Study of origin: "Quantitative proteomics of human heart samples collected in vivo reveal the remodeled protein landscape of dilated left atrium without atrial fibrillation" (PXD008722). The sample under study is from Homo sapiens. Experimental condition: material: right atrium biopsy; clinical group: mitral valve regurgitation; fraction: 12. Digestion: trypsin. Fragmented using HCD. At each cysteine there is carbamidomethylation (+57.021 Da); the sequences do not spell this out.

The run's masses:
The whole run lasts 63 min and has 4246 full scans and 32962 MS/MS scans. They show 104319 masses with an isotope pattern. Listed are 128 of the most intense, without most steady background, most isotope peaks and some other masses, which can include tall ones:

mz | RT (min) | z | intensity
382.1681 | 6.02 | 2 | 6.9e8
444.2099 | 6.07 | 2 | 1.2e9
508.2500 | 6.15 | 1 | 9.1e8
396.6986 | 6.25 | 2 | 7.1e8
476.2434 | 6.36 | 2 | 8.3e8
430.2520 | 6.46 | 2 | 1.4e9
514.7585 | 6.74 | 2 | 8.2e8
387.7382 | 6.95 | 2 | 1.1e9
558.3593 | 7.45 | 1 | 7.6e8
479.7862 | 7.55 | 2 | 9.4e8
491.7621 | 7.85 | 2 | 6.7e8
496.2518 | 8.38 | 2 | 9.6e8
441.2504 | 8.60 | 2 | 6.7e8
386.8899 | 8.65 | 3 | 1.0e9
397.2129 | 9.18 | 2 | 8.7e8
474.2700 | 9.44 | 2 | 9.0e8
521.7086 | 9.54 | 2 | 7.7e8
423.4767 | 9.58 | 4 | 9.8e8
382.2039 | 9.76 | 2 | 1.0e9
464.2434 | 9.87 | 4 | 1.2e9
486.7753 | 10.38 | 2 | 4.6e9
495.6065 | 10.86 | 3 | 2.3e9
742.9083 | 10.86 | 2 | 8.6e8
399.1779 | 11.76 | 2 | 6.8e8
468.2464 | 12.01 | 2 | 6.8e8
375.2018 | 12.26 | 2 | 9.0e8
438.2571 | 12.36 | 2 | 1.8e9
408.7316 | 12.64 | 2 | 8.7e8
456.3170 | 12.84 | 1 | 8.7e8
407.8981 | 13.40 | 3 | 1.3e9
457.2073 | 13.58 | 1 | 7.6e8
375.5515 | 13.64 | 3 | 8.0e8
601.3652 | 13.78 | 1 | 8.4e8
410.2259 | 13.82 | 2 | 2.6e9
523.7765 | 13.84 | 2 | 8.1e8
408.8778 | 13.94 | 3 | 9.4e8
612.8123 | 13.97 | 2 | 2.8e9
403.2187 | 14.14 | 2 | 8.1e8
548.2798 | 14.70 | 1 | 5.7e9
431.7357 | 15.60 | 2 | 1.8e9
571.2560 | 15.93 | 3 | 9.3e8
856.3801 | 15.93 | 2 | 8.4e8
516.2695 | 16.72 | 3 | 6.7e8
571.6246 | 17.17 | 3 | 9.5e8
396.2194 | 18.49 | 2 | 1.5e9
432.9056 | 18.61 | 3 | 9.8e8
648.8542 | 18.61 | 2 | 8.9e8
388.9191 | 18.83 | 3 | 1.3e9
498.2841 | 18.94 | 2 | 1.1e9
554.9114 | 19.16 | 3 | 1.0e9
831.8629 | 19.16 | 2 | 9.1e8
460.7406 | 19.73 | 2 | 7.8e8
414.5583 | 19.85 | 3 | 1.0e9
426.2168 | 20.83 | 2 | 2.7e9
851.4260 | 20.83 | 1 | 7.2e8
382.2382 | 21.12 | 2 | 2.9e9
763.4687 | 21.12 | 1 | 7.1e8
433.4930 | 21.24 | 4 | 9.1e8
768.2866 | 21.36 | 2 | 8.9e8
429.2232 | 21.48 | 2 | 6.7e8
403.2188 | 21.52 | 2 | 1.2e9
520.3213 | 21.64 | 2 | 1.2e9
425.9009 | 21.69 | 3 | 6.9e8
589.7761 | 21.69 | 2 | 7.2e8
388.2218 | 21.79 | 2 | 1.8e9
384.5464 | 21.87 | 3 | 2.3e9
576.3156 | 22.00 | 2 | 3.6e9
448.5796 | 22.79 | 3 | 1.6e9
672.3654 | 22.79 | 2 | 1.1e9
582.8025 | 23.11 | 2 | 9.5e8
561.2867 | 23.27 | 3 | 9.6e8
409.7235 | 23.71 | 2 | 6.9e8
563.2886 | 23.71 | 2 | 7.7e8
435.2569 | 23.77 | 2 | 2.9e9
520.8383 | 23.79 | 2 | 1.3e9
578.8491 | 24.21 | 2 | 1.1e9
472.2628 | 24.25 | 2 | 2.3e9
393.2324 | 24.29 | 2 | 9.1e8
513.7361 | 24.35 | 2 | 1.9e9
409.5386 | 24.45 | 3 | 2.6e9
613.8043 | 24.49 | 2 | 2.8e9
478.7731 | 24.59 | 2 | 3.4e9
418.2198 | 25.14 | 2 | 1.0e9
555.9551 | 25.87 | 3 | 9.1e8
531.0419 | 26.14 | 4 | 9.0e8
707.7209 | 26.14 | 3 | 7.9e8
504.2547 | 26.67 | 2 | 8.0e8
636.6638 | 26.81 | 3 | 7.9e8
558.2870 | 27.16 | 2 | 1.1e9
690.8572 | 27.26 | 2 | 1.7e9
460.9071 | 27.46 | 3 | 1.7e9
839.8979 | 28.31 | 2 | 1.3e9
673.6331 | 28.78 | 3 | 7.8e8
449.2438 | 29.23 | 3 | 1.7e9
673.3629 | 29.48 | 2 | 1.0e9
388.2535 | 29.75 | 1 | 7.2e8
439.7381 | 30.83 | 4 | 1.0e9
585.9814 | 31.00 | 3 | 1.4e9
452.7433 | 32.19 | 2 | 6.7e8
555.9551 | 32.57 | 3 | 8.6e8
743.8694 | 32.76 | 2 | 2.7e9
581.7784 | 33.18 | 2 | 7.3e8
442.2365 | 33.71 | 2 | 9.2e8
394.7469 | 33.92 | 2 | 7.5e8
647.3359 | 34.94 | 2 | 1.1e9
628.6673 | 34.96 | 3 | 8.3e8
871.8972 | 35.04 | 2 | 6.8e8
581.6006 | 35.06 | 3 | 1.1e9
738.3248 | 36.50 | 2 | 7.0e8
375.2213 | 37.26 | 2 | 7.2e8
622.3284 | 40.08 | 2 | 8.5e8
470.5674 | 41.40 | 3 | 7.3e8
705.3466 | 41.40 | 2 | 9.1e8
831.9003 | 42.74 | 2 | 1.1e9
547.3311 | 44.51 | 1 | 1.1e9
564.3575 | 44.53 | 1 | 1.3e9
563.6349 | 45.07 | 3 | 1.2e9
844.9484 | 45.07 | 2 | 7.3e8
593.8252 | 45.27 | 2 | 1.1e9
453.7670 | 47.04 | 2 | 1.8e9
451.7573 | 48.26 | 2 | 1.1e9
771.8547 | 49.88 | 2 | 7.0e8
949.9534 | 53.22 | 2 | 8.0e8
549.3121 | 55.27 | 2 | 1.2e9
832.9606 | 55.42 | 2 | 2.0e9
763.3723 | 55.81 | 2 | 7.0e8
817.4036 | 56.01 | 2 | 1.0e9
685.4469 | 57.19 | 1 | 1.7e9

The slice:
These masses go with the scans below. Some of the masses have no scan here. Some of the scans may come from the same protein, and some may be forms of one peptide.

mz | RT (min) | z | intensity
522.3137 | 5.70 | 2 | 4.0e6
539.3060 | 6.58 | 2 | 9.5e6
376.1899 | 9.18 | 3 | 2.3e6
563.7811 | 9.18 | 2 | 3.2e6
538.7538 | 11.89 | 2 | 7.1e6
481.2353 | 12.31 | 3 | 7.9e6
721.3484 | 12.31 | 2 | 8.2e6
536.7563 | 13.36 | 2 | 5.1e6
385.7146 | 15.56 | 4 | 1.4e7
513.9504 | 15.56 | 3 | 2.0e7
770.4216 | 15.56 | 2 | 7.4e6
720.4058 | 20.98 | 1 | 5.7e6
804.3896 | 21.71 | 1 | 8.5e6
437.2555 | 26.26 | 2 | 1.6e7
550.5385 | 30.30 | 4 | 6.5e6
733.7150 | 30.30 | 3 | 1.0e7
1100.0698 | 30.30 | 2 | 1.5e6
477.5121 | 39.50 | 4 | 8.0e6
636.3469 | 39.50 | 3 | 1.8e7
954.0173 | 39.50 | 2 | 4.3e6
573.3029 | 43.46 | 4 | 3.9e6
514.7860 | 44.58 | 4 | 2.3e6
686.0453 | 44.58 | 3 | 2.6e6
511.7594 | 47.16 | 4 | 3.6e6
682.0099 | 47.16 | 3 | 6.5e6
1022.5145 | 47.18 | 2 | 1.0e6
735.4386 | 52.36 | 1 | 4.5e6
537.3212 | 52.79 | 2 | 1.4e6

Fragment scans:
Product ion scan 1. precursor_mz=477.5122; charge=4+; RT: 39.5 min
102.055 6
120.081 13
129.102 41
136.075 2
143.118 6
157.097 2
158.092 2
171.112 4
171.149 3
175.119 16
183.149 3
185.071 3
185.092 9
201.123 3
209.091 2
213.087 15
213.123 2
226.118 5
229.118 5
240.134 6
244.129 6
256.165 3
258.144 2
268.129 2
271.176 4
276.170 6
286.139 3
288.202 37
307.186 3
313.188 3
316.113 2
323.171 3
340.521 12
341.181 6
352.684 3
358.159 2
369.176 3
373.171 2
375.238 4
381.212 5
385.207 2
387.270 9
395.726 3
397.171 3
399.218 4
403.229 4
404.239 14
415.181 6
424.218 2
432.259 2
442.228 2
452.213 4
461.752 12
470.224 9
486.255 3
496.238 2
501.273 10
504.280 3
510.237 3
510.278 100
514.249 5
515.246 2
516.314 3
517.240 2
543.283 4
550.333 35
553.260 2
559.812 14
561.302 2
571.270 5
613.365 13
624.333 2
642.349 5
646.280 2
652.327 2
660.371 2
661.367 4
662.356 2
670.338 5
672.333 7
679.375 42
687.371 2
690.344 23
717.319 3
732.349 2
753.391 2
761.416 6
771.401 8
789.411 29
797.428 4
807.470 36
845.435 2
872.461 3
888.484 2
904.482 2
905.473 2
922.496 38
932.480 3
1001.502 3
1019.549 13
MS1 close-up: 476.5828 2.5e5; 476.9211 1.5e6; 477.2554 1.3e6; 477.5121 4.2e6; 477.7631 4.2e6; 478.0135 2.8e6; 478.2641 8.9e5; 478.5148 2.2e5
Likeliest peptide: FKVEEGVVPDKEYVLR - 0.98
Protein: Titin (TTN, Q8WZ42)
Explained peaks:
mz,ion
102.055,immonium E
120.081,immonium F
129.102,internal GV-CO
136.075,immonium Y
157.097,internal GV
158.092,y1-NH3
175.119,y1
185.092,internal PD-CO
201.123,internal VE-CO
213.087,internal PD
229.118,internal VE
240.134,internal KE-H2O
244.129,b4-NH3++
256.165,internal GVV
258.144,internal KE
268.129,internal EGV-H2O
271.176,y2-NH3
276.170,b2
286.139,internal EGV
288.202,y2
316.113,internal EEG
340.521,y8+++
341.181,internal PDK
358.159,internal VEE
373.171,internal DKE
375.238,b3
385.207,internal EGVV
387.270,y3
395.726,y6-NH3++
404.239,y6++
415.181,internal VEEG
461.752,y7++
470.224,internal PDKE
486.255,internal KVEE
501.273,y8-H2O++
504.280,b4
510.278,y8++
550.333,y4
559.812,y9++
661.367,y5-H2O
672.333,b6-H2O
679.375,y5
690.344,b6
732.349,internal PDKEYV
761.416,a7
771.401,b7-H2O
789.411,b7
807.470,y6
888.484,b8
904.482,y7-H2O
905.473,y7-NH3
922.496,y7
1019.549,y8

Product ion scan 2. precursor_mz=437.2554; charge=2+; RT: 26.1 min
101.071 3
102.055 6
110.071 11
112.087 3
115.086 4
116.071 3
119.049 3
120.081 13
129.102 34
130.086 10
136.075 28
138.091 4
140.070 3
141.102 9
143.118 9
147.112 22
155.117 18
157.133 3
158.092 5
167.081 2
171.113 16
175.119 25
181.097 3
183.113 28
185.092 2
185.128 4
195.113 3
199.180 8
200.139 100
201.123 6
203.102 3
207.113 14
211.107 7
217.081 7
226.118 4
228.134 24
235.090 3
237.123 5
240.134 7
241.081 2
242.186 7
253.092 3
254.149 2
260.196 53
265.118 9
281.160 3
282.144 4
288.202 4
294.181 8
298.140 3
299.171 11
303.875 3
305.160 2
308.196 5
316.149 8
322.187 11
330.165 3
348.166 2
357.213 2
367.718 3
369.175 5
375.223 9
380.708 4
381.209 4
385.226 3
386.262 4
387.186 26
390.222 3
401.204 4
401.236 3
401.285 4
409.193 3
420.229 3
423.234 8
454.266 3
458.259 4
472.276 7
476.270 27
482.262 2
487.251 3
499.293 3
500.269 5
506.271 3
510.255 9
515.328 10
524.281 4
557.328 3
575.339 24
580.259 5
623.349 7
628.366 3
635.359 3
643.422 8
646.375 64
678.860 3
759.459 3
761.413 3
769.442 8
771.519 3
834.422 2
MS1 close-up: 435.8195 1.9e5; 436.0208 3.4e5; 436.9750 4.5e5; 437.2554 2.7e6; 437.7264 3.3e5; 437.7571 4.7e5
Likeliest peptide: NLAVTDIK - 0.99
Protein: Titin (TTN, Q8WZ42)
Explained peaks:
mz,ion
129.102,y1-H2O
130.086,y1-NH3
143.118,internal AV-CO
147.112,y1
157.133,internal LA-CO
171.113,internal AV
183.113,internal VT-H2O
185.128,internal LA
200.139,a2
201.123,internal VT
211.107,b2-NH3
217.081,internal TD
228.134,b2
242.186,y2-H2O
260.196,y2
281.160,b3-H2O
282.144,b3-NH3
298.140,internal VTD-H2O
299.171,b3
316.149,internal VTD
330.165,internal TDI
357.213,y3-H2O
375.223,y3
381.209,b4-NH3
387.186,internal AVTD
458.259,y4-H2O
476.270,y4
482.262,b5-NH3
557.328,y5-H2O
575.339,y5
628.366,y6-H2O
646.375,y6
759.459,y7

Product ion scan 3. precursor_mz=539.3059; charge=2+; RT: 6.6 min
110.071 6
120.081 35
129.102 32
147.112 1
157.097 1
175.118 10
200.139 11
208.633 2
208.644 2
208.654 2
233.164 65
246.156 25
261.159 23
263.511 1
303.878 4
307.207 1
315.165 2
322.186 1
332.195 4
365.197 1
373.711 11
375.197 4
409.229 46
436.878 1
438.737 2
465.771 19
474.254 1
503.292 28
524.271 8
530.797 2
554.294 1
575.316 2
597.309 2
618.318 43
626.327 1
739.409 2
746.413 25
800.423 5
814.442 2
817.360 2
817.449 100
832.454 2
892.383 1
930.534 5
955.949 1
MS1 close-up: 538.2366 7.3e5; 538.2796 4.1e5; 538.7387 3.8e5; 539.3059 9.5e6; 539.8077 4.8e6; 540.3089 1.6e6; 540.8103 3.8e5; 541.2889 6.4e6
Likeliest peptide: FIAKDKEAR - 0.99
Protein: Titin (TTN, Q8WZ42)
Explained peaks:
mz,ion
120.081,immonium F
175.118,y1
200.139,internal AK
233.164,a2
246.156,y2
261.159,b2
315.165,internal AKD
332.195,b3
365.197,y6-NH3++
373.711,y6++
375.197,y3
409.229,y7++
465.771,y8++
503.292,y4
530.797,precursor-NH3++
575.316,b5
618.318,y5
746.413,y6
800.423,y7-NH3
814.442,b7-H2O
817.449,y7
832.454,b7
930.534,y8

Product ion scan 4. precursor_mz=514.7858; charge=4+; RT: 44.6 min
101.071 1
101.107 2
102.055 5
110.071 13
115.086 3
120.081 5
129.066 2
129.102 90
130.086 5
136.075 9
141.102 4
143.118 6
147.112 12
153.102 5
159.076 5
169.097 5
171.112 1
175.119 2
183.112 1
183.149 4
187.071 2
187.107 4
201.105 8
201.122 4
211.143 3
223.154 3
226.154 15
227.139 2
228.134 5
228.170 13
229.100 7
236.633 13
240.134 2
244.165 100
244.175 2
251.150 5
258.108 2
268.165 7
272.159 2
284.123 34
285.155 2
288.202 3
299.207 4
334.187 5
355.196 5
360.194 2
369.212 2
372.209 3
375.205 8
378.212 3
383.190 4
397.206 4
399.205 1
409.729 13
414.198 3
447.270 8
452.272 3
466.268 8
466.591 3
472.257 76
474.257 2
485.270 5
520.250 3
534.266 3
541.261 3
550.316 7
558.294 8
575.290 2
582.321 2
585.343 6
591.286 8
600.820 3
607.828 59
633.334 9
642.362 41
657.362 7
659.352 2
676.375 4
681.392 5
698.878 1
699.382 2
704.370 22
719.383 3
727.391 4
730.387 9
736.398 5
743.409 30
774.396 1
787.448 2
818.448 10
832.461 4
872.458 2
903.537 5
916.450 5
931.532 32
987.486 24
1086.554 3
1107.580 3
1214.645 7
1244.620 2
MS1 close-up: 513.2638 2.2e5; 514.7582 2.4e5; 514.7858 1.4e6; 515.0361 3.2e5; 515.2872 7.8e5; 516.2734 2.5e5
Likeliest peptide: VKAGEPVHIPADVTGLPMPK - 0.99
Protein: Titin (TTN, Q8WZ42)
Explained peaks:
mz,ion
101.071,internal AG-CO
101.107,immonium K
102.055,immonium E
110.071,immonium H
129.066,internal AG
129.102,y1-H2O
130.086,y1-NH3
141.102,b3-H2O++
143.118,internal GL-CO
147.112,y1
159.076,internal TG
169.097,internal PA
171.112,internal GL
183.112,internal VT-H2O
187.071,internal GE
201.105,internal PM-CO
201.122,internal VT
211.143,b2-NH3
223.154,internal HI-CO
226.154,y2-H2O
227.139,y2-NH3
228.170,b2
229.100,internal PM
236.633,y4++
244.165,y2
251.150,internal HI
258.108,internal AGE
268.165,internal GLP
272.159,internal TGL
284.123,internal GEP
299.207,b3
334.187,internal PVH
369.212,internal TGLP
372.209,y7++
375.205,y3
383.190,internal GEPV
397.206,internal IPAD
399.205,internal GLPM
409.729,b8++
447.270,internal PVHI
466.268,b9++
472.257,y4
485.270,b5
541.261,internal PADVTG
550.316,b11++
582.321,b6
585.343,y5
607.828,b12++
642.362,y6
657.362,b13++
681.392,b7
698.878,b14-H2O++
727.391,b15-H2O++
736.398,b15++
743.409,y7
818.448,b8
832.461,b17-H2O++
903.537,a9
931.532,b9
1107.580,y11-H2O
1214.645,b12

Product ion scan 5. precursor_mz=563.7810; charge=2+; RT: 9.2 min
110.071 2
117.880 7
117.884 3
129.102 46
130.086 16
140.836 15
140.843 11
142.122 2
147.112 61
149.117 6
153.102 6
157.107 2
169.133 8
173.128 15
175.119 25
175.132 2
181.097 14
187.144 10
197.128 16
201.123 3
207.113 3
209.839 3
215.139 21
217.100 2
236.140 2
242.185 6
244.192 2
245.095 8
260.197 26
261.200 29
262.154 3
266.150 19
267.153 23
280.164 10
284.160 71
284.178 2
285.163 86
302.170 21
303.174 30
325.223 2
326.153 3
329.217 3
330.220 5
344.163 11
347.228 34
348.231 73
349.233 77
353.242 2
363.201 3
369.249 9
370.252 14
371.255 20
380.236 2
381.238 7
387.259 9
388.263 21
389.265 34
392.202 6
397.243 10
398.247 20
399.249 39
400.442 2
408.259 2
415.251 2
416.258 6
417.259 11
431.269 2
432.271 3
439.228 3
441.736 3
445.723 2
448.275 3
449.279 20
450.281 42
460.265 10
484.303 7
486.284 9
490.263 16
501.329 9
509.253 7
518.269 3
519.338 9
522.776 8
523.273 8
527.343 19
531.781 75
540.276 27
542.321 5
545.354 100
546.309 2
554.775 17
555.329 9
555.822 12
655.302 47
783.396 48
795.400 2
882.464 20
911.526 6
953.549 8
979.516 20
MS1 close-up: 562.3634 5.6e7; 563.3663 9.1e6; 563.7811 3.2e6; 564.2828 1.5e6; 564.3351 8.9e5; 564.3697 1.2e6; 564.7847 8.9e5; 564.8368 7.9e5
Likeliest peptide: M(ox)PVKDTTYR - 0.99
Protein: Titin (TTN, Q8WZ42)
Explained peaks:
mz,ion
157.107,y1-H2O
175.119,y1
181.097,b2-CH4SO
217.100,a2
245.095,b2
280.164,b3-CH4SO
326.153,b3-H2O
344.163,b3
392.202,y6++
408.259,b4-CH4SO
439.228,y3
441.736,y7++
490.263,y8++
531.781,precursor-CH4SO++
540.276,y4
554.775,precursor-H2O++
655.302,y5
783.396,y6
882.464,y7
979.516,y8

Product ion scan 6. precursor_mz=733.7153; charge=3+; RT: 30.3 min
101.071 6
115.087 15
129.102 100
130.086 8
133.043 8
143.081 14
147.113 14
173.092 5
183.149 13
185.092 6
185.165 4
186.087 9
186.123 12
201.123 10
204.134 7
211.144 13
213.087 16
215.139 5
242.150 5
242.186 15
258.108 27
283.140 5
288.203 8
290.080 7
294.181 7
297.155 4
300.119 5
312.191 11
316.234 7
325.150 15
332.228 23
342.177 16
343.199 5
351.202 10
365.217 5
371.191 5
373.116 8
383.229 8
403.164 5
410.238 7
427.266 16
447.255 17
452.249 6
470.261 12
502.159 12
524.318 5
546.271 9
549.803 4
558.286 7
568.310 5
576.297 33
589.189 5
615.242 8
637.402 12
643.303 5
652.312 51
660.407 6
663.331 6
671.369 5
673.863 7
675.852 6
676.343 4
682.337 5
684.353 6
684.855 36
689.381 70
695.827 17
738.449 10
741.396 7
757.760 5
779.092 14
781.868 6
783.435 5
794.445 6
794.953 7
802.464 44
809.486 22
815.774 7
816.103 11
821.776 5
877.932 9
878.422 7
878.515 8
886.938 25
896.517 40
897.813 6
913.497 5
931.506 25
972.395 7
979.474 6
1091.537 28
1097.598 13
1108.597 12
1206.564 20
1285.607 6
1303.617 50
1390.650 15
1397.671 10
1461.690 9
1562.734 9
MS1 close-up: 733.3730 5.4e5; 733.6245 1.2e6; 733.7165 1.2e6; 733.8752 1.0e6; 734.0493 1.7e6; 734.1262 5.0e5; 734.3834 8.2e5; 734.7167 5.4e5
Likeliest peptide: LKGQPLTASPDCEIIEDGKK - 0.99
Protein: Titin (TTN, Q8WZ42)
Explained peaks:
mz,ion
101.071,immonium Q
129.102,y1-H2O
130.086,y1-NH3
133.043,immonium C(cam)
147.113,y1
173.092,internal TA
183.149,internal PL-CO
185.092,internal SP
186.087,internal GQ
186.123,internal KG
211.144,internal PL
213.087,internal PD
215.139,internal LT
242.186,b2
283.140,internal GQP
290.080,internal CE
294.181,internal PLT-H2O
300.119,internal SPD
312.191,internal PLT
332.228,y3
373.116,internal PDC
383.229,internal PLTA
403.164,internal CEI
410.238,b4-NH3
427.266,b4
447.255,y4
470.261,internal PLTAS
502.159,internal PDCE
524.318,b5
546.271,y9++
558.286,y5-H2O
576.297,y5
615.242,internal PDCEI
637.402,b6
643.303,y11-H2O++
652.312,y11++
671.369,y6-H2O
689.381,y6
695.827,y12++
738.449,b7
781.868,y14++
802.464,y7
809.486,b8
877.932,y16-H2O++
878.422,y16-NH3++
878.515,b9-H2O
886.938,y16++
896.517,b9
913.497,y8-H2O
931.506,y8
979.474,y18++
1091.537,y9
1108.597,b11
1206.564,y10
1285.607,y11-H2O
1303.617,y11
1390.650,y12
1397.671,b13
1461.690,y13
1562.734,y14

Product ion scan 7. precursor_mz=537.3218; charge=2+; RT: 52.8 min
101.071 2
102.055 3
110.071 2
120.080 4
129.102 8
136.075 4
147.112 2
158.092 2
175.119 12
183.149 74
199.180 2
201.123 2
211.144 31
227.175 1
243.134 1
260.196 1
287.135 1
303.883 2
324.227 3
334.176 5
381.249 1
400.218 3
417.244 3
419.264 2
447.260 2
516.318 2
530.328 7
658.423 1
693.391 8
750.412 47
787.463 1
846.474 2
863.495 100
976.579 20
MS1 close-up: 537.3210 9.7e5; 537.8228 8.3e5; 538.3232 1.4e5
Likeliest peptide: PILGYIIER - 0.35 or PILGYILER - 0.30 or PIIGYLIER - 0.30
The sequence fits with Ile and with Leu.
Protein: Titin (TTN, Q8WZ42) (or a close relative)
Explained peaks for the first candidate:
mz,ion
102.055,immonium E
136.075,immonium Y
158.092,y1-NH3
175.119,y1
183.149,a2
199.180,internal IL-CO
211.144,b2
227.175,internal IL
243.134,internal IE
287.135,y2-NH3
324.227,b3
334.176,internal LGY
381.249,b4
400.218,y3-NH3
417.244,y3
447.260,internal ILGY
530.328,y4
693.391,y5
750.412,y6
846.474,y7-NH3
863.495,y7
976.579,y8

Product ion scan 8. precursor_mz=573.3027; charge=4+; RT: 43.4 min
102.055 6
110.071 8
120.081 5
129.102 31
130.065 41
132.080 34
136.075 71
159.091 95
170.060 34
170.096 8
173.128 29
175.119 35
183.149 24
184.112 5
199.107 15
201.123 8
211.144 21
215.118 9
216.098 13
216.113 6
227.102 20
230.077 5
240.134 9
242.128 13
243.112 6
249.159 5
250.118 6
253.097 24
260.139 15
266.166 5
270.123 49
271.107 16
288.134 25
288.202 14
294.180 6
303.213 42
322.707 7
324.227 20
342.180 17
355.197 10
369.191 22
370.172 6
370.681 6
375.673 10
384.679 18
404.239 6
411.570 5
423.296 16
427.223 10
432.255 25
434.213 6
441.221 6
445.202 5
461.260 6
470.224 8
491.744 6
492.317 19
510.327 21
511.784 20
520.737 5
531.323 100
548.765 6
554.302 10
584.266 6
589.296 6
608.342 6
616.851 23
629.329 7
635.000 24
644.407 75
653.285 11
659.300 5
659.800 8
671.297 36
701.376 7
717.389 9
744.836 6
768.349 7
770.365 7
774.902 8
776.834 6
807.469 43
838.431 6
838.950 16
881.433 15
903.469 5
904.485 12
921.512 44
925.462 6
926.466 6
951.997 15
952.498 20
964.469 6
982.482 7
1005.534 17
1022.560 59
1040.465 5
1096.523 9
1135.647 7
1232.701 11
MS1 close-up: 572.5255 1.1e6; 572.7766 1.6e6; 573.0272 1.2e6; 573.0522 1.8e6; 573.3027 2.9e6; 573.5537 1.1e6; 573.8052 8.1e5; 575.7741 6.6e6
Likeliest peptide: WTVPEKDGGSPITNYIVEKR selected as M+1 - 0.99
Protein: Titin (TTN, Q8WZ42)
Explained peaks:
mz,ion
102.055,immonium E
136.075,immonium Y
159.091,immonium W
173.128,internal TV-CO
175.119,y1
183.149,internal PI-CO
199.107,internal PE-CO
201.123,internal TV
211.144,internal PI
216.098,internal TN
227.102,internal PE
230.077,internal DGG
260.139,a2
266.166,y4++
270.123,b2-H2O
288.134,b2
303.213,y2
322.707,y5++
355.197,internal PEK
369.191,b3-H2O
404.239,y6++
411.570,y10+++
432.255,y3
461.260,y7++
470.224,internal PEKD
511.784,y8++
520.737,b10-NH3++
531.323,y4
584.266,internal PEKDGG
589.296,internal PITNY
608.342,y10-NH3++
616.851,y10++
635.000,y17+++
644.407,y5
717.389,y13++
774.902,y14++
807.469,y6
838.950,y15++
903.469,y16++
904.485,y7-NH3
921.512,y7
951.997,y17++
952.498,y17++ 13C
1005.534,y8-NH3
1022.560,y8
1040.465,b10-NH3
1135.647,y9
1232.701,y10

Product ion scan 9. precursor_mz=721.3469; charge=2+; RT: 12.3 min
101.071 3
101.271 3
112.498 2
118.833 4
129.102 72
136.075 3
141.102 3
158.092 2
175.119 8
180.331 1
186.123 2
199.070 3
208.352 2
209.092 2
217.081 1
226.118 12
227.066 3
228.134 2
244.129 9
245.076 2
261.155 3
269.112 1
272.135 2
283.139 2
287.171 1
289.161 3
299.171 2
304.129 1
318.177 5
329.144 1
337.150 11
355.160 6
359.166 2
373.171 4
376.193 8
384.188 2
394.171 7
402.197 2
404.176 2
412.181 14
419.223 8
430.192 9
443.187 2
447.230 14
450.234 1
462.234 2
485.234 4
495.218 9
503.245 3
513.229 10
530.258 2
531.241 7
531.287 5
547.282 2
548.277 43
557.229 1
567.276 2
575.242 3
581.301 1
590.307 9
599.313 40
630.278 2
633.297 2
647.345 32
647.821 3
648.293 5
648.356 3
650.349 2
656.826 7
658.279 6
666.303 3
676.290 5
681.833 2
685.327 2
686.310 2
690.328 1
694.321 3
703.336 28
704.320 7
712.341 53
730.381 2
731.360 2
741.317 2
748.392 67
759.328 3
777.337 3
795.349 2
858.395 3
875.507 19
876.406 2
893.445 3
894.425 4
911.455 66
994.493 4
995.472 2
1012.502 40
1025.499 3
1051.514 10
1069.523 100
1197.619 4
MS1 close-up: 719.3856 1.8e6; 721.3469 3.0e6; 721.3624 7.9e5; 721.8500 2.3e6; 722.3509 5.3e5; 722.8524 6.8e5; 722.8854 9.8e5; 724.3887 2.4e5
Likeliest peptide: EDKGTYTVTASNR - 0.99
Protein: Titin (TTN, Q8WZ42)
Explained peaks:
mz,ion
136.075,immonium Y
158.092,y1-NH3
175.119,y1
186.123,internal KG
217.081,a2
227.066,b2-H2O
244.129,internal DK
245.076,b2
272.135,y2-NH3
287.171,internal KGT
289.161,y2
355.160,b3-H2O
359.166,y3-NH3
373.171,b3
376.193,y3
402.197,a4
412.181,b4-H2O
430.192,b4
447.230,y4
450.234,internal KGTY
503.245,a5
513.229,b5-H2O
531.241,b5
548.277,y5
590.307,y11-H2O++
599.313,y11++
647.345,y6
647.821,y12-H2O++
656.826,y12++
676.290,b6-H2O
712.341,precursor-H2O++
730.381,y7-H2O
731.360,y7-NH3
748.392,y7
777.337,b7-H2O
795.349,b7
876.406,b8-H2O
893.445,y8-H2O
894.425,b8
911.455,y8
994.493,y9-H2O
995.472,b9
1012.502,y9
1051.514,y10-H2O
1069.523,y10
1197.619,y11

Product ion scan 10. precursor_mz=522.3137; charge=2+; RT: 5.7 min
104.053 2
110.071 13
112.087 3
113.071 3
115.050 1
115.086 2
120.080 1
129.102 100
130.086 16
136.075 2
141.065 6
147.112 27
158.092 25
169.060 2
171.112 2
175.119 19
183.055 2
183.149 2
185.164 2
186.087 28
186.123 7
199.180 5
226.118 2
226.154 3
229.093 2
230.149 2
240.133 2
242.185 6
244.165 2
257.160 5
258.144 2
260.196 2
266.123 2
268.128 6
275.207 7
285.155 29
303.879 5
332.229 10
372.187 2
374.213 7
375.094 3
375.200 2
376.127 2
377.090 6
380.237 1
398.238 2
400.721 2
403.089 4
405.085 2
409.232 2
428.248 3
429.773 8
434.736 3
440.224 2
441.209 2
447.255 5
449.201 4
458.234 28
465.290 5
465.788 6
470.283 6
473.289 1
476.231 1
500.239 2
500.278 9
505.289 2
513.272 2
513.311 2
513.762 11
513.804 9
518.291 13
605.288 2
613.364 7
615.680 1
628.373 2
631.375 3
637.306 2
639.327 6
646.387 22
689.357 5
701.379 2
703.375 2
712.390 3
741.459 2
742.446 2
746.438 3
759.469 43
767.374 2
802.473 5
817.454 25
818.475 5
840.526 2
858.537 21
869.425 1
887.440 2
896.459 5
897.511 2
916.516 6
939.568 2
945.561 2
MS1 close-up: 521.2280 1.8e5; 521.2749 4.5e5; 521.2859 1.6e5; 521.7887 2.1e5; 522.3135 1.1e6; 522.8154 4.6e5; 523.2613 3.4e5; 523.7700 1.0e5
Likeliest peptide: NAVIKADGKK - 0.99
Protein: Titin (TTN, Q8WZ42)
Explained peaks:
mz,ion
129.102,y1-H2O
130.086,y1-NH3
147.112,y1
158.092,a2
169.060,b2-NH3
171.112,internal AV
186.087,b2
186.123,internal GK
242.185,internal IK
257.160,a3
268.128,b3-NH3
275.207,y2
285.155,b3
332.229,y3
372.187,internal KADG
380.237,y7++
398.238,b4
428.248,internal IKAD
429.773,y8++
447.255,y4
465.290,y9++
465.788,y9++ 13C
500.278,y5-H2O
513.311,precursor-H2O++
513.804,precursor-NH3++
518.291,y5
628.373,y6-H2O
646.387,y6
712.390,b7
741.459,y7-H2O
742.446,y7-NH3
759.469,y7
840.526,y8-H2O
858.537,y8
897.511,b9

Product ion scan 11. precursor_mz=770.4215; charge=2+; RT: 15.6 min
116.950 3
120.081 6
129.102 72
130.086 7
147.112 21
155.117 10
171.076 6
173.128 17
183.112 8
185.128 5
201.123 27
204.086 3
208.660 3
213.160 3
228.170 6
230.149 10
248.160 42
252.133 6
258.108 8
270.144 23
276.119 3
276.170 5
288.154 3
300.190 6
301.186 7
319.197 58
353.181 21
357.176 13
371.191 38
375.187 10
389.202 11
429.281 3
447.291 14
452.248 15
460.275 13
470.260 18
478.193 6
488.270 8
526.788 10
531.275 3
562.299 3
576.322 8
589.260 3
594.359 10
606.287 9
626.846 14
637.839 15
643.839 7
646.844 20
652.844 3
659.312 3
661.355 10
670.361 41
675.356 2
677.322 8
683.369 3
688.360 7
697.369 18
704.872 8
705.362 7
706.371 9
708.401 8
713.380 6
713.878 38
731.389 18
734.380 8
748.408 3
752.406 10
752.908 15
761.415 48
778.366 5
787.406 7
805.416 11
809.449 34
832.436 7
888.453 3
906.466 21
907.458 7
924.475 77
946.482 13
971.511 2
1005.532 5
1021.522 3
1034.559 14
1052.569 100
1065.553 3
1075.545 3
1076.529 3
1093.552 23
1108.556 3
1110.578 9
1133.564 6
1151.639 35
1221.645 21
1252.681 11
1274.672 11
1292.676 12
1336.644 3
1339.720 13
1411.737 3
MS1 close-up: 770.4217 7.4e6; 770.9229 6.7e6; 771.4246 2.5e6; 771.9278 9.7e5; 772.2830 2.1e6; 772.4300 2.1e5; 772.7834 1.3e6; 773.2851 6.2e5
Likeliest peptide: LSSTVKDTNFKATK - 0.99
Protein: Titin (TTN, Q8WZ42)
Explained peaks:
mz,ion
120.081,immonium F
129.102,y1-H2O
130.086,y1-NH3
147.112,y1
173.128,a2
183.112,b2-H2O
201.123,b2
228.170,internal VK
230.149,y2-H2O
248.160,y2
258.108,internal SST-H2O
270.144,b3-H2O
276.119,internal SST
276.170,internal FK
288.154,b3
301.186,y3-H2O
319.197,y3
371.191,b4-H2O
375.187,internal SSTV
389.202,b4
429.281,y4-H2O
447.291,y4
460.275,a5
470.260,b5-H2O
478.193,internal DTNF
488.270,b5
526.788,y9++
576.322,y10++
594.359,y5
626.846,y11++
637.839,b12-H2O++
646.844,b12++
661.355,y12-H2O++
670.361,y12++
688.360,b13-H2O++
697.369,b13++
704.872,y13-H2O++
705.362,y13-NH3++
708.401,y6
713.380,b7-H2O
713.878,y13++
731.389,b7
761.415,precursor-H2O++
809.449,y7
832.436,b8
906.466,y8-H2O
907.458,y8-NH3
924.475,y8
946.482,b9
1034.559,y9-H2O
1052.569,y9
1065.553,a10
1075.545,b10-H2O
1076.529,b10-NH3
1093.552,b10
1151.639,y10
1221.645,b11
1252.681,y11
1274.672,b12-H2O
1292.676,b12
1339.720,y12

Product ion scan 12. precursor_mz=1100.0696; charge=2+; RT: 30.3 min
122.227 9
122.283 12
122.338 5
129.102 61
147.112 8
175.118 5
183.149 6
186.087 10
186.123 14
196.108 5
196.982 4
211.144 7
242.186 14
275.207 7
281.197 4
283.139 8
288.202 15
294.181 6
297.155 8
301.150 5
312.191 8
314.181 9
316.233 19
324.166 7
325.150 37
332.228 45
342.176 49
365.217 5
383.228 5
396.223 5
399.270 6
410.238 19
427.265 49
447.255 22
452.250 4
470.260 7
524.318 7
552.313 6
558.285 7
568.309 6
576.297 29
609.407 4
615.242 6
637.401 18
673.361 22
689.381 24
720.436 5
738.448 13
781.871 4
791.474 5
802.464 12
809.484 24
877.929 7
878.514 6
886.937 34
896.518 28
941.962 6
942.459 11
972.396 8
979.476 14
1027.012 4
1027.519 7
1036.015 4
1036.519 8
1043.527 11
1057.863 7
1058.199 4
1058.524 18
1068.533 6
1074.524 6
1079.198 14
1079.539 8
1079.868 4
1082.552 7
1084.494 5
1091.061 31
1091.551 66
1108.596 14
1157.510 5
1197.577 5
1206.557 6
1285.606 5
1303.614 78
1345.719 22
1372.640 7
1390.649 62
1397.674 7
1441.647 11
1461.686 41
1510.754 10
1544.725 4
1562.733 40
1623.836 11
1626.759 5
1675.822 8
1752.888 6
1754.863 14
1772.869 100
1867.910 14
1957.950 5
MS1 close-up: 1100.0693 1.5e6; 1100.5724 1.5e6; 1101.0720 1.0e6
Same neutral mass as scan 6, in a different charge state and at about the same time. Recurring here: that scan's y10, y11, y12, y13, y14, y14++, y16++ and y18++.
Likeliest peptide: LKGQPLTASPDCEIIEDGKK - 0.99
Protein: Titin (TTN, Q8WZ42)
Explained peaks:
mz,ion
129.102,y1-H2O
147.112,y1
183.149,internal PL-CO
186.087,internal GQ
186.123,internal KG
211.144,internal PL
242.186,b2
275.207,y2
281.197,b3-H2O
283.139,internal GQP
294.181,internal PLT-H2O
301.150,internal DGK
312.191,internal PLT
314.181,internal KGQ
332.228,y3
383.228,internal PLTA
396.223,internal GQPL
399.270,a4
410.238,b4-NH3
427.265,b4
447.255,y4
470.260,internal PLTAS
524.318,b5
558.285,y5-H2O
576.297,y5
609.407,a6
615.242,internal PDCEI
637.401,b6
689.381,y6
720.436,b7-H2O
738.448,b7
781.871,y14++
791.474,b8-H2O
802.464,y7
809.484,b8
877.929,y16-H2O++
878.514,b9-H2O
886.937,y16++
896.518,b9
941.962,y17-H2O++
942.459,y17-NH3++
979.476,y18++
1027.012,b19++
1027.519,b19++ 13C
1043.527,y19++
1091.061,precursor-H2O++
1108.596,b11
1206.557,y10
1285.606,y11-H2O
1303.614,y11
1372.640,y12-H2O
1390.649,y12
1397.674,b13
1461.686,y13
1510.754,b14
1544.725,y14-H2O
1562.733,y14
1623.836,b15
1675.822,y15
1752.888,b16
1754.863,y16-H2O
1772.869,y16
1867.910,b17
1957.950,y18

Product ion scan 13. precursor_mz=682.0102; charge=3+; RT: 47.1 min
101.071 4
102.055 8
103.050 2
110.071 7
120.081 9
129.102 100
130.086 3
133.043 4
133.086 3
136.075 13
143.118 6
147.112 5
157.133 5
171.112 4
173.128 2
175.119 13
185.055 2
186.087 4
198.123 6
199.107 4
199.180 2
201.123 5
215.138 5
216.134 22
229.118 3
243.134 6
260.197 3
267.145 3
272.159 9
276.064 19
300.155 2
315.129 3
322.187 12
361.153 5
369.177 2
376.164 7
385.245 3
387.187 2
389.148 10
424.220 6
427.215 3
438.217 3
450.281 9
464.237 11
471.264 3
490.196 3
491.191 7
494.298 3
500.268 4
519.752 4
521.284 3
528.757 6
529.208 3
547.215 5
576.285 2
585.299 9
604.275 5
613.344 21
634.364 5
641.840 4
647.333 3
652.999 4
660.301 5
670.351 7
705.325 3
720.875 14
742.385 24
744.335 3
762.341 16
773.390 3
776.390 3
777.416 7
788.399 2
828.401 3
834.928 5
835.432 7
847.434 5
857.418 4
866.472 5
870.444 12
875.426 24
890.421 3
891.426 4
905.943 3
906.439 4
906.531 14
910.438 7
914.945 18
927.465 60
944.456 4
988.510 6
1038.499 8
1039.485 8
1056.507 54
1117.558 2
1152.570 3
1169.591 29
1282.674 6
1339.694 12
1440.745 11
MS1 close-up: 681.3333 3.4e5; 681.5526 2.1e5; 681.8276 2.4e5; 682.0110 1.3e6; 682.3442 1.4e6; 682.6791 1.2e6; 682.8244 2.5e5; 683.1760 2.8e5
Likeliest peptide: SKCDITGLLEGQEYKFR - 0.99
Protein: Titin (TTN, Q8WZ42)
Explained peaks:
mz,ion
101.071,immonium Q
102.055,immonium E
120.081,immonium F
133.043,immonium C(cam)
136.075,immonium Y
143.118,internal GL-CO
171.112,internal GL
175.119,y1
186.087,internal GQ
198.123,b2-H2O
199.107,b2-NH3
201.123,internal DI-CO
215.138,internal IT
216.134,b2
229.118,internal DI
243.134,internal LE
272.159,internal ITG
276.064,internal CD
300.155,internal LEG
315.129,internal EGQ
322.187,y2
376.164,b3
385.245,internal ITGL
387.187,internal DITG
389.148,internal CDI
427.215,y6-NH3++
438.217,b8++
450.281,y3
464.237,y7++
490.196,internal CDIT
491.191,b4
519.752,y8-H2O++
528.757,y8++
585.299,y9++
604.275,b5
613.344,y4
641.840,y10++
652.999,y16+++
670.351,y11++
705.325,b6
720.875,y12++
742.385,y5
744.335,b7-H2O
762.341,b7
777.416,y13++
834.928,y14++
835.432,y14++ 13C
847.434,a8
857.418,b8-H2O
870.444,y6
875.426,b8
905.943,y15-H2O++
906.439,y15-NH3++
910.438,y7-NH3
914.945,y15++
927.465,y7
988.510,b9
1038.499,y8-H2O
1039.485,y8-NH3
1056.507,y8
1117.558,b10
1152.570,y9-NH3
1169.591,y9
1282.674,y10
1339.694,y11
1440.745,y12

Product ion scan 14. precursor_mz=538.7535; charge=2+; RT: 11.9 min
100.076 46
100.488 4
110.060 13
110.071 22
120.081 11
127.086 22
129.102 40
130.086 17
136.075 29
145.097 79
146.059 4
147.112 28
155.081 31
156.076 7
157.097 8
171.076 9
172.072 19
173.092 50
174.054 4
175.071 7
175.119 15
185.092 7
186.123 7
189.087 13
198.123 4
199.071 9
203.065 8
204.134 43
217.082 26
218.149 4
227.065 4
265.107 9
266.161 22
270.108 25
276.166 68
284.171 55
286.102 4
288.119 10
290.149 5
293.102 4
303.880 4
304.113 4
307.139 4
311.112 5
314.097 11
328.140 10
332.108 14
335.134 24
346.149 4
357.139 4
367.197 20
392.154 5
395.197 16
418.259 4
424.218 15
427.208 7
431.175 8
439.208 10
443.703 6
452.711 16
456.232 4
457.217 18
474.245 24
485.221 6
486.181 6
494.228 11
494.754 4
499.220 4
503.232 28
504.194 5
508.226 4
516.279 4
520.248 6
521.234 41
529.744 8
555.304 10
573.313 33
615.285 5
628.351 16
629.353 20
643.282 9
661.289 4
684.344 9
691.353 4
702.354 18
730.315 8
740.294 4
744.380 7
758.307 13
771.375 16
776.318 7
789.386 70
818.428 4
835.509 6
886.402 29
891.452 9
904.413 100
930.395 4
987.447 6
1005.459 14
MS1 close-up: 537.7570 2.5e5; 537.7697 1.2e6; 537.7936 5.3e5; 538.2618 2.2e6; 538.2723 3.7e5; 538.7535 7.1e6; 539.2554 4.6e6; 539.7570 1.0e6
Likeliest peptide: ATDSEVW(kyn)HK - 0.90
Protein: Titin (TTN, Q8WZ42)
Explained peaks:
mz,ion
110.071,immonium H
129.102,y1-H2O
130.086,y1-NH3
145.097,a2
147.112,y1
155.081,b2-H2O
173.092,b2
175.071,internal DS-CO
189.087,internal TD-CO
199.071,internal TD-H2O
203.065,internal DS
217.082,internal TD
266.161,y2-H2O
270.108,b3-H2O
284.171,y2
286.102,internal TDS-H2O
288.119,b3
290.149,internal VW(kyn)
304.113,internal TDS
314.097,internal DSE-H2O
328.140,internal W(kyn)H
332.108,internal DSE
357.139,b4-H2O
395.197,y6++
427.208,internal VW(kyn)H
431.175,internal DSEV
443.703,y7-H2O++
452.711,y7++
456.232,y3-H2O
457.217,y3-NH3
474.245,y3
486.181,b5-H2O
494.228,y8-H2O++
503.232,y8++
504.194,b5
529.744,precursor-H2O++
555.304,y4-H2O
573.313,y4
684.344,y5-H2O
702.354,y5
771.375,y6-H2O
789.386,y6
886.402,y7-H2O
904.413,y7
930.395,b8
987.447,y8-H2O
1005.459,y8

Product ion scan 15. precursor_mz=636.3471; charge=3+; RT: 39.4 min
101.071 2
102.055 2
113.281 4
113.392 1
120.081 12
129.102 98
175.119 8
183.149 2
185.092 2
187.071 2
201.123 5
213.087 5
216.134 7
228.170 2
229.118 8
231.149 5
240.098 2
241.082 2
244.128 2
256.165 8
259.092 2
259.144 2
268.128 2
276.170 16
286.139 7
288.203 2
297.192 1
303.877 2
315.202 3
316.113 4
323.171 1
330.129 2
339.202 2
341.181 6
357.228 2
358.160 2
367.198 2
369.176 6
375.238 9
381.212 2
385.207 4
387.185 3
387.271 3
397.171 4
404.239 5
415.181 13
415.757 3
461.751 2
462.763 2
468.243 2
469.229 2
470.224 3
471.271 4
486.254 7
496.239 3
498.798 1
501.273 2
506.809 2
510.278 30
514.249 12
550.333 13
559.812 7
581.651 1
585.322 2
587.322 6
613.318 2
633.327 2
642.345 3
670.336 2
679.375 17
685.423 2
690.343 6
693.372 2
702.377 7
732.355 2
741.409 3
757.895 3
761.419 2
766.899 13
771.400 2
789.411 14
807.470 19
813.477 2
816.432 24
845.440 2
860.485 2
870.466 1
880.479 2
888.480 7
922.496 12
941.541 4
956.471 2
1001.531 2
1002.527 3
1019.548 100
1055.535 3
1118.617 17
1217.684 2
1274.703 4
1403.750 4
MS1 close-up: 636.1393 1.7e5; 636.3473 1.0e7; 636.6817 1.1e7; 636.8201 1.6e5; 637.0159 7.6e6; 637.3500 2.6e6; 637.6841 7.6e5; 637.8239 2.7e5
The same neutral mass as scan 1, in a different charge state and at about the same time. Recurring here: that scan's y5, y6, y6++, y7, y7++, y8, y8++ and y9++.
Likeliest peptide: FKVEEGVVPDKEYVLR - 0.99
Protein: Titin (TTN, Q8WZ42)
Explained peaks:
mz,ion
102.055,immonium E
120.081,immonium F
175.119,y1
185.092,internal PD-CO
187.071,internal EG
201.123,internal VE-CO
213.087,internal PD
228.170,internal KV
229.118,internal VE
241.082,internal EE-H2O
244.128,b4-NH3++
256.165,internal GVV
259.092,internal EE
259.144,b2-NH3
268.128,internal EGV-H2O
276.170,b2
286.139,internal EGV
288.203,y2
316.113,internal EEG
341.181,internal PDK
357.228,b3-H2O
358.160,internal VEE
375.238,b3
385.207,internal EGVV
387.271,y3
404.239,y6++
415.181,internal VEEG
461.751,y7++
470.224,internal PDKE
486.254,internal KVEE
501.273,y8-H2O++
510.278,y8++
550.333,y4
559.812,y9++
587.322,y15+++
633.327,b5
679.375,y5
690.343,b6
693.372,y12-H2O++
702.377,y12++
732.355,internal PDKEYV
757.895,y13-H2O++
761.419,a7
766.899,y13++
771.400,b7-H2O
789.411,b7
807.470,y6
816.432,y14++
860.485,a8
870.466,b8-H2O
880.479,y15++
888.480,b8
922.496,y7
1001.531,y8-H2O
1002.527,y8-NH3
1019.548,y8
1118.617,y9
1217.684,y10
1274.703,y11
1403.750,y12

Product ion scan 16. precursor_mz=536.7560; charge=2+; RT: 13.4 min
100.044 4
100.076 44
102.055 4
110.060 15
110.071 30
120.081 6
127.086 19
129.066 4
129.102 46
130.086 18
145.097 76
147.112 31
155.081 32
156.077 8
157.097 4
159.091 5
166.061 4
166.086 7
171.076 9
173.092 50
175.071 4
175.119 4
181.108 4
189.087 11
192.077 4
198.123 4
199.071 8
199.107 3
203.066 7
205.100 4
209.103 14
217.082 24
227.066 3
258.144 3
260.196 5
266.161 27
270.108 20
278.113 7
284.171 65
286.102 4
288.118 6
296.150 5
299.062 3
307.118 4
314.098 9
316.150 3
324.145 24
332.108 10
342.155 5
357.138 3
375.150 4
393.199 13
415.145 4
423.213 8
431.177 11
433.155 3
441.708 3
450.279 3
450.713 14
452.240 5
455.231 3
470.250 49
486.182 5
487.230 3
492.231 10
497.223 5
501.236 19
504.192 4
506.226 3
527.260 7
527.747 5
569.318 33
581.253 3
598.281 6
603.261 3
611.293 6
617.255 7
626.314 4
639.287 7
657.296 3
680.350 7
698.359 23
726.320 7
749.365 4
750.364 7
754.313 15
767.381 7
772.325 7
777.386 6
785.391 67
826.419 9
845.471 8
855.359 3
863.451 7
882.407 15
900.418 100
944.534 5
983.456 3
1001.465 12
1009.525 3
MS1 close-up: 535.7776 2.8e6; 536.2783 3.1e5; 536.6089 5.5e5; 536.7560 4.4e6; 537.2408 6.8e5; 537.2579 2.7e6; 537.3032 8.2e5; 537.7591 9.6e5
Relative to scan 14, this peptide measures about 4.00 Da lighter. Shared peaks include scan 14's b2, b3, b5, y1 and y2. Moved by the same mass, divided by the ion's charge: that scan's y3 to 470.250, y4 to 569.318, y5 to 698.359, y6 to 785.391, y6++ to 393.199.
Likeliest peptide: ATDSEVWHK - 0.99
Protein: Titin (TTN, Q8WZ42)
Explained peaks:
mz,ion
102.055,immonium E
110.071,immonium H
129.102,y1-H2O
130.086,y1-NH3
145.097,a2
147.112,y1
155.081,b2-H2O
159.091,immonium W
173.092,b2
175.071,internal DS-CO
189.087,internal TD-CO
199.071,internal TD-H2O
203.066,internal DS
217.082,internal TD
266.161,y2-H2O
270.108,b3-H2O
284.171,y2
288.118,b3
296.150,internal WH-CO
314.098,internal DSE-H2O
316.150,internal SEV
324.145,internal WH
332.108,internal DSE
357.138,b4-H2O
375.150,b4
393.199,y6++
423.213,internal VWH
431.177,internal DSEV
433.155,internal TDSE
441.708,y7-H2O++
450.713,y7++
452.240,y3-H2O
470.250,y3
486.182,b5-H2O
492.231,y8-H2O++
501.236,y8++
504.192,b5
527.747,precursor-H2O++
569.318,y4
603.261,b6
680.350,y5-H2O
698.359,y5
767.381,y6-H2O
785.391,y6
882.407,y7-H2O
900.418,y7
983.456,y8-H2O
1001.465,y8

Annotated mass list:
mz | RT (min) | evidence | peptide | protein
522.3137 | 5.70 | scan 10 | NAVIKADGKK | TTN
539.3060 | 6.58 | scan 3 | FIAKDKEAR | TTN
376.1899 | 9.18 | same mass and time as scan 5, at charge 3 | M(ox)PVKDTTYR | TTN
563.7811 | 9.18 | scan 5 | M(ox)PVKDTTYR | TTN
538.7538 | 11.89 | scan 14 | ATDSEVW(kyn)HK | TTN
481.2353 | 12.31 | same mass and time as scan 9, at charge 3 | EDKGTYTVTASNR | TTN
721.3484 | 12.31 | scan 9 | EDKGTYTVTASNR | TTN
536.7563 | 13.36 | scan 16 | ATDSEVWHK | TTN
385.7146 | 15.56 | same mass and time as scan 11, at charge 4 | LSSTVKDTNFKATK | TTN
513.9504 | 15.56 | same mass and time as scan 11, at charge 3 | LSSTVKDTNFKATK | TTN
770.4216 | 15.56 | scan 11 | LSSTVKDTNFKATK | TTN
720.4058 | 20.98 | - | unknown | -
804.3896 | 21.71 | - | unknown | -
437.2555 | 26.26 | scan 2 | NLAVTDIK | TTN
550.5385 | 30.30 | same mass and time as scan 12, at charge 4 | LKGQPLTASPDCEIIEDGKK | TTN
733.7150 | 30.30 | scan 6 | LKGQPLTASPDCEIIEDGKK | TTN
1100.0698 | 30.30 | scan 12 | LKGQPLTASPDCEIIEDGKK | TTN
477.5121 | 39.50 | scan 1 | FKVEEGVVPDKEYVLR | TTN
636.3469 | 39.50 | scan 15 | FKVEEGVVPDKEYVLR | TTN
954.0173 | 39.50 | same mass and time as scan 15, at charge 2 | FKVEEGVVPDKEYVLR | TTN
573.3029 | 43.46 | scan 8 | WTVPEKDGGSPITNYIVEKR selected as M+1 | TTN
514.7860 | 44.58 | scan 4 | VKAGEPVHIPADVTGLPMPK | TTN
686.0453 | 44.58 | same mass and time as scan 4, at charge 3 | VKAGEPVHIPADVTGLPMPK | TTN
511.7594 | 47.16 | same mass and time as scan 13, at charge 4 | SKCDITGLLEGQEYKFR | TTN
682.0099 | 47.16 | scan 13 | SKCDITGLLEGQEYKFR | TTN
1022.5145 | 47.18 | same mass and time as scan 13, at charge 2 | SKCDITGLLEGQEYKFR | TTN
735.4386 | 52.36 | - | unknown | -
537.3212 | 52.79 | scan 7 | PILGYIIER (I or L uncertain) | TTN (or a close relative)

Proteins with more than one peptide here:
- Scans 1, 2, 3, 4, 5, 6, 7, 8, 9, 10, 11, 12, 13, 14, 15 and 16: 13 peptides of Titin (TTN, Q8WZ42). These scans cover residues 12712-12731, 12989-12998, 13910-13918, 14249-14257, 14751-14773, 14862-14870, 15031-15050, 15271-15286, 16179-16195, 16337-16356, 16397-16409 and 16430-16437 of its 34350 residues. 1 of the peptides could also come from a close relative.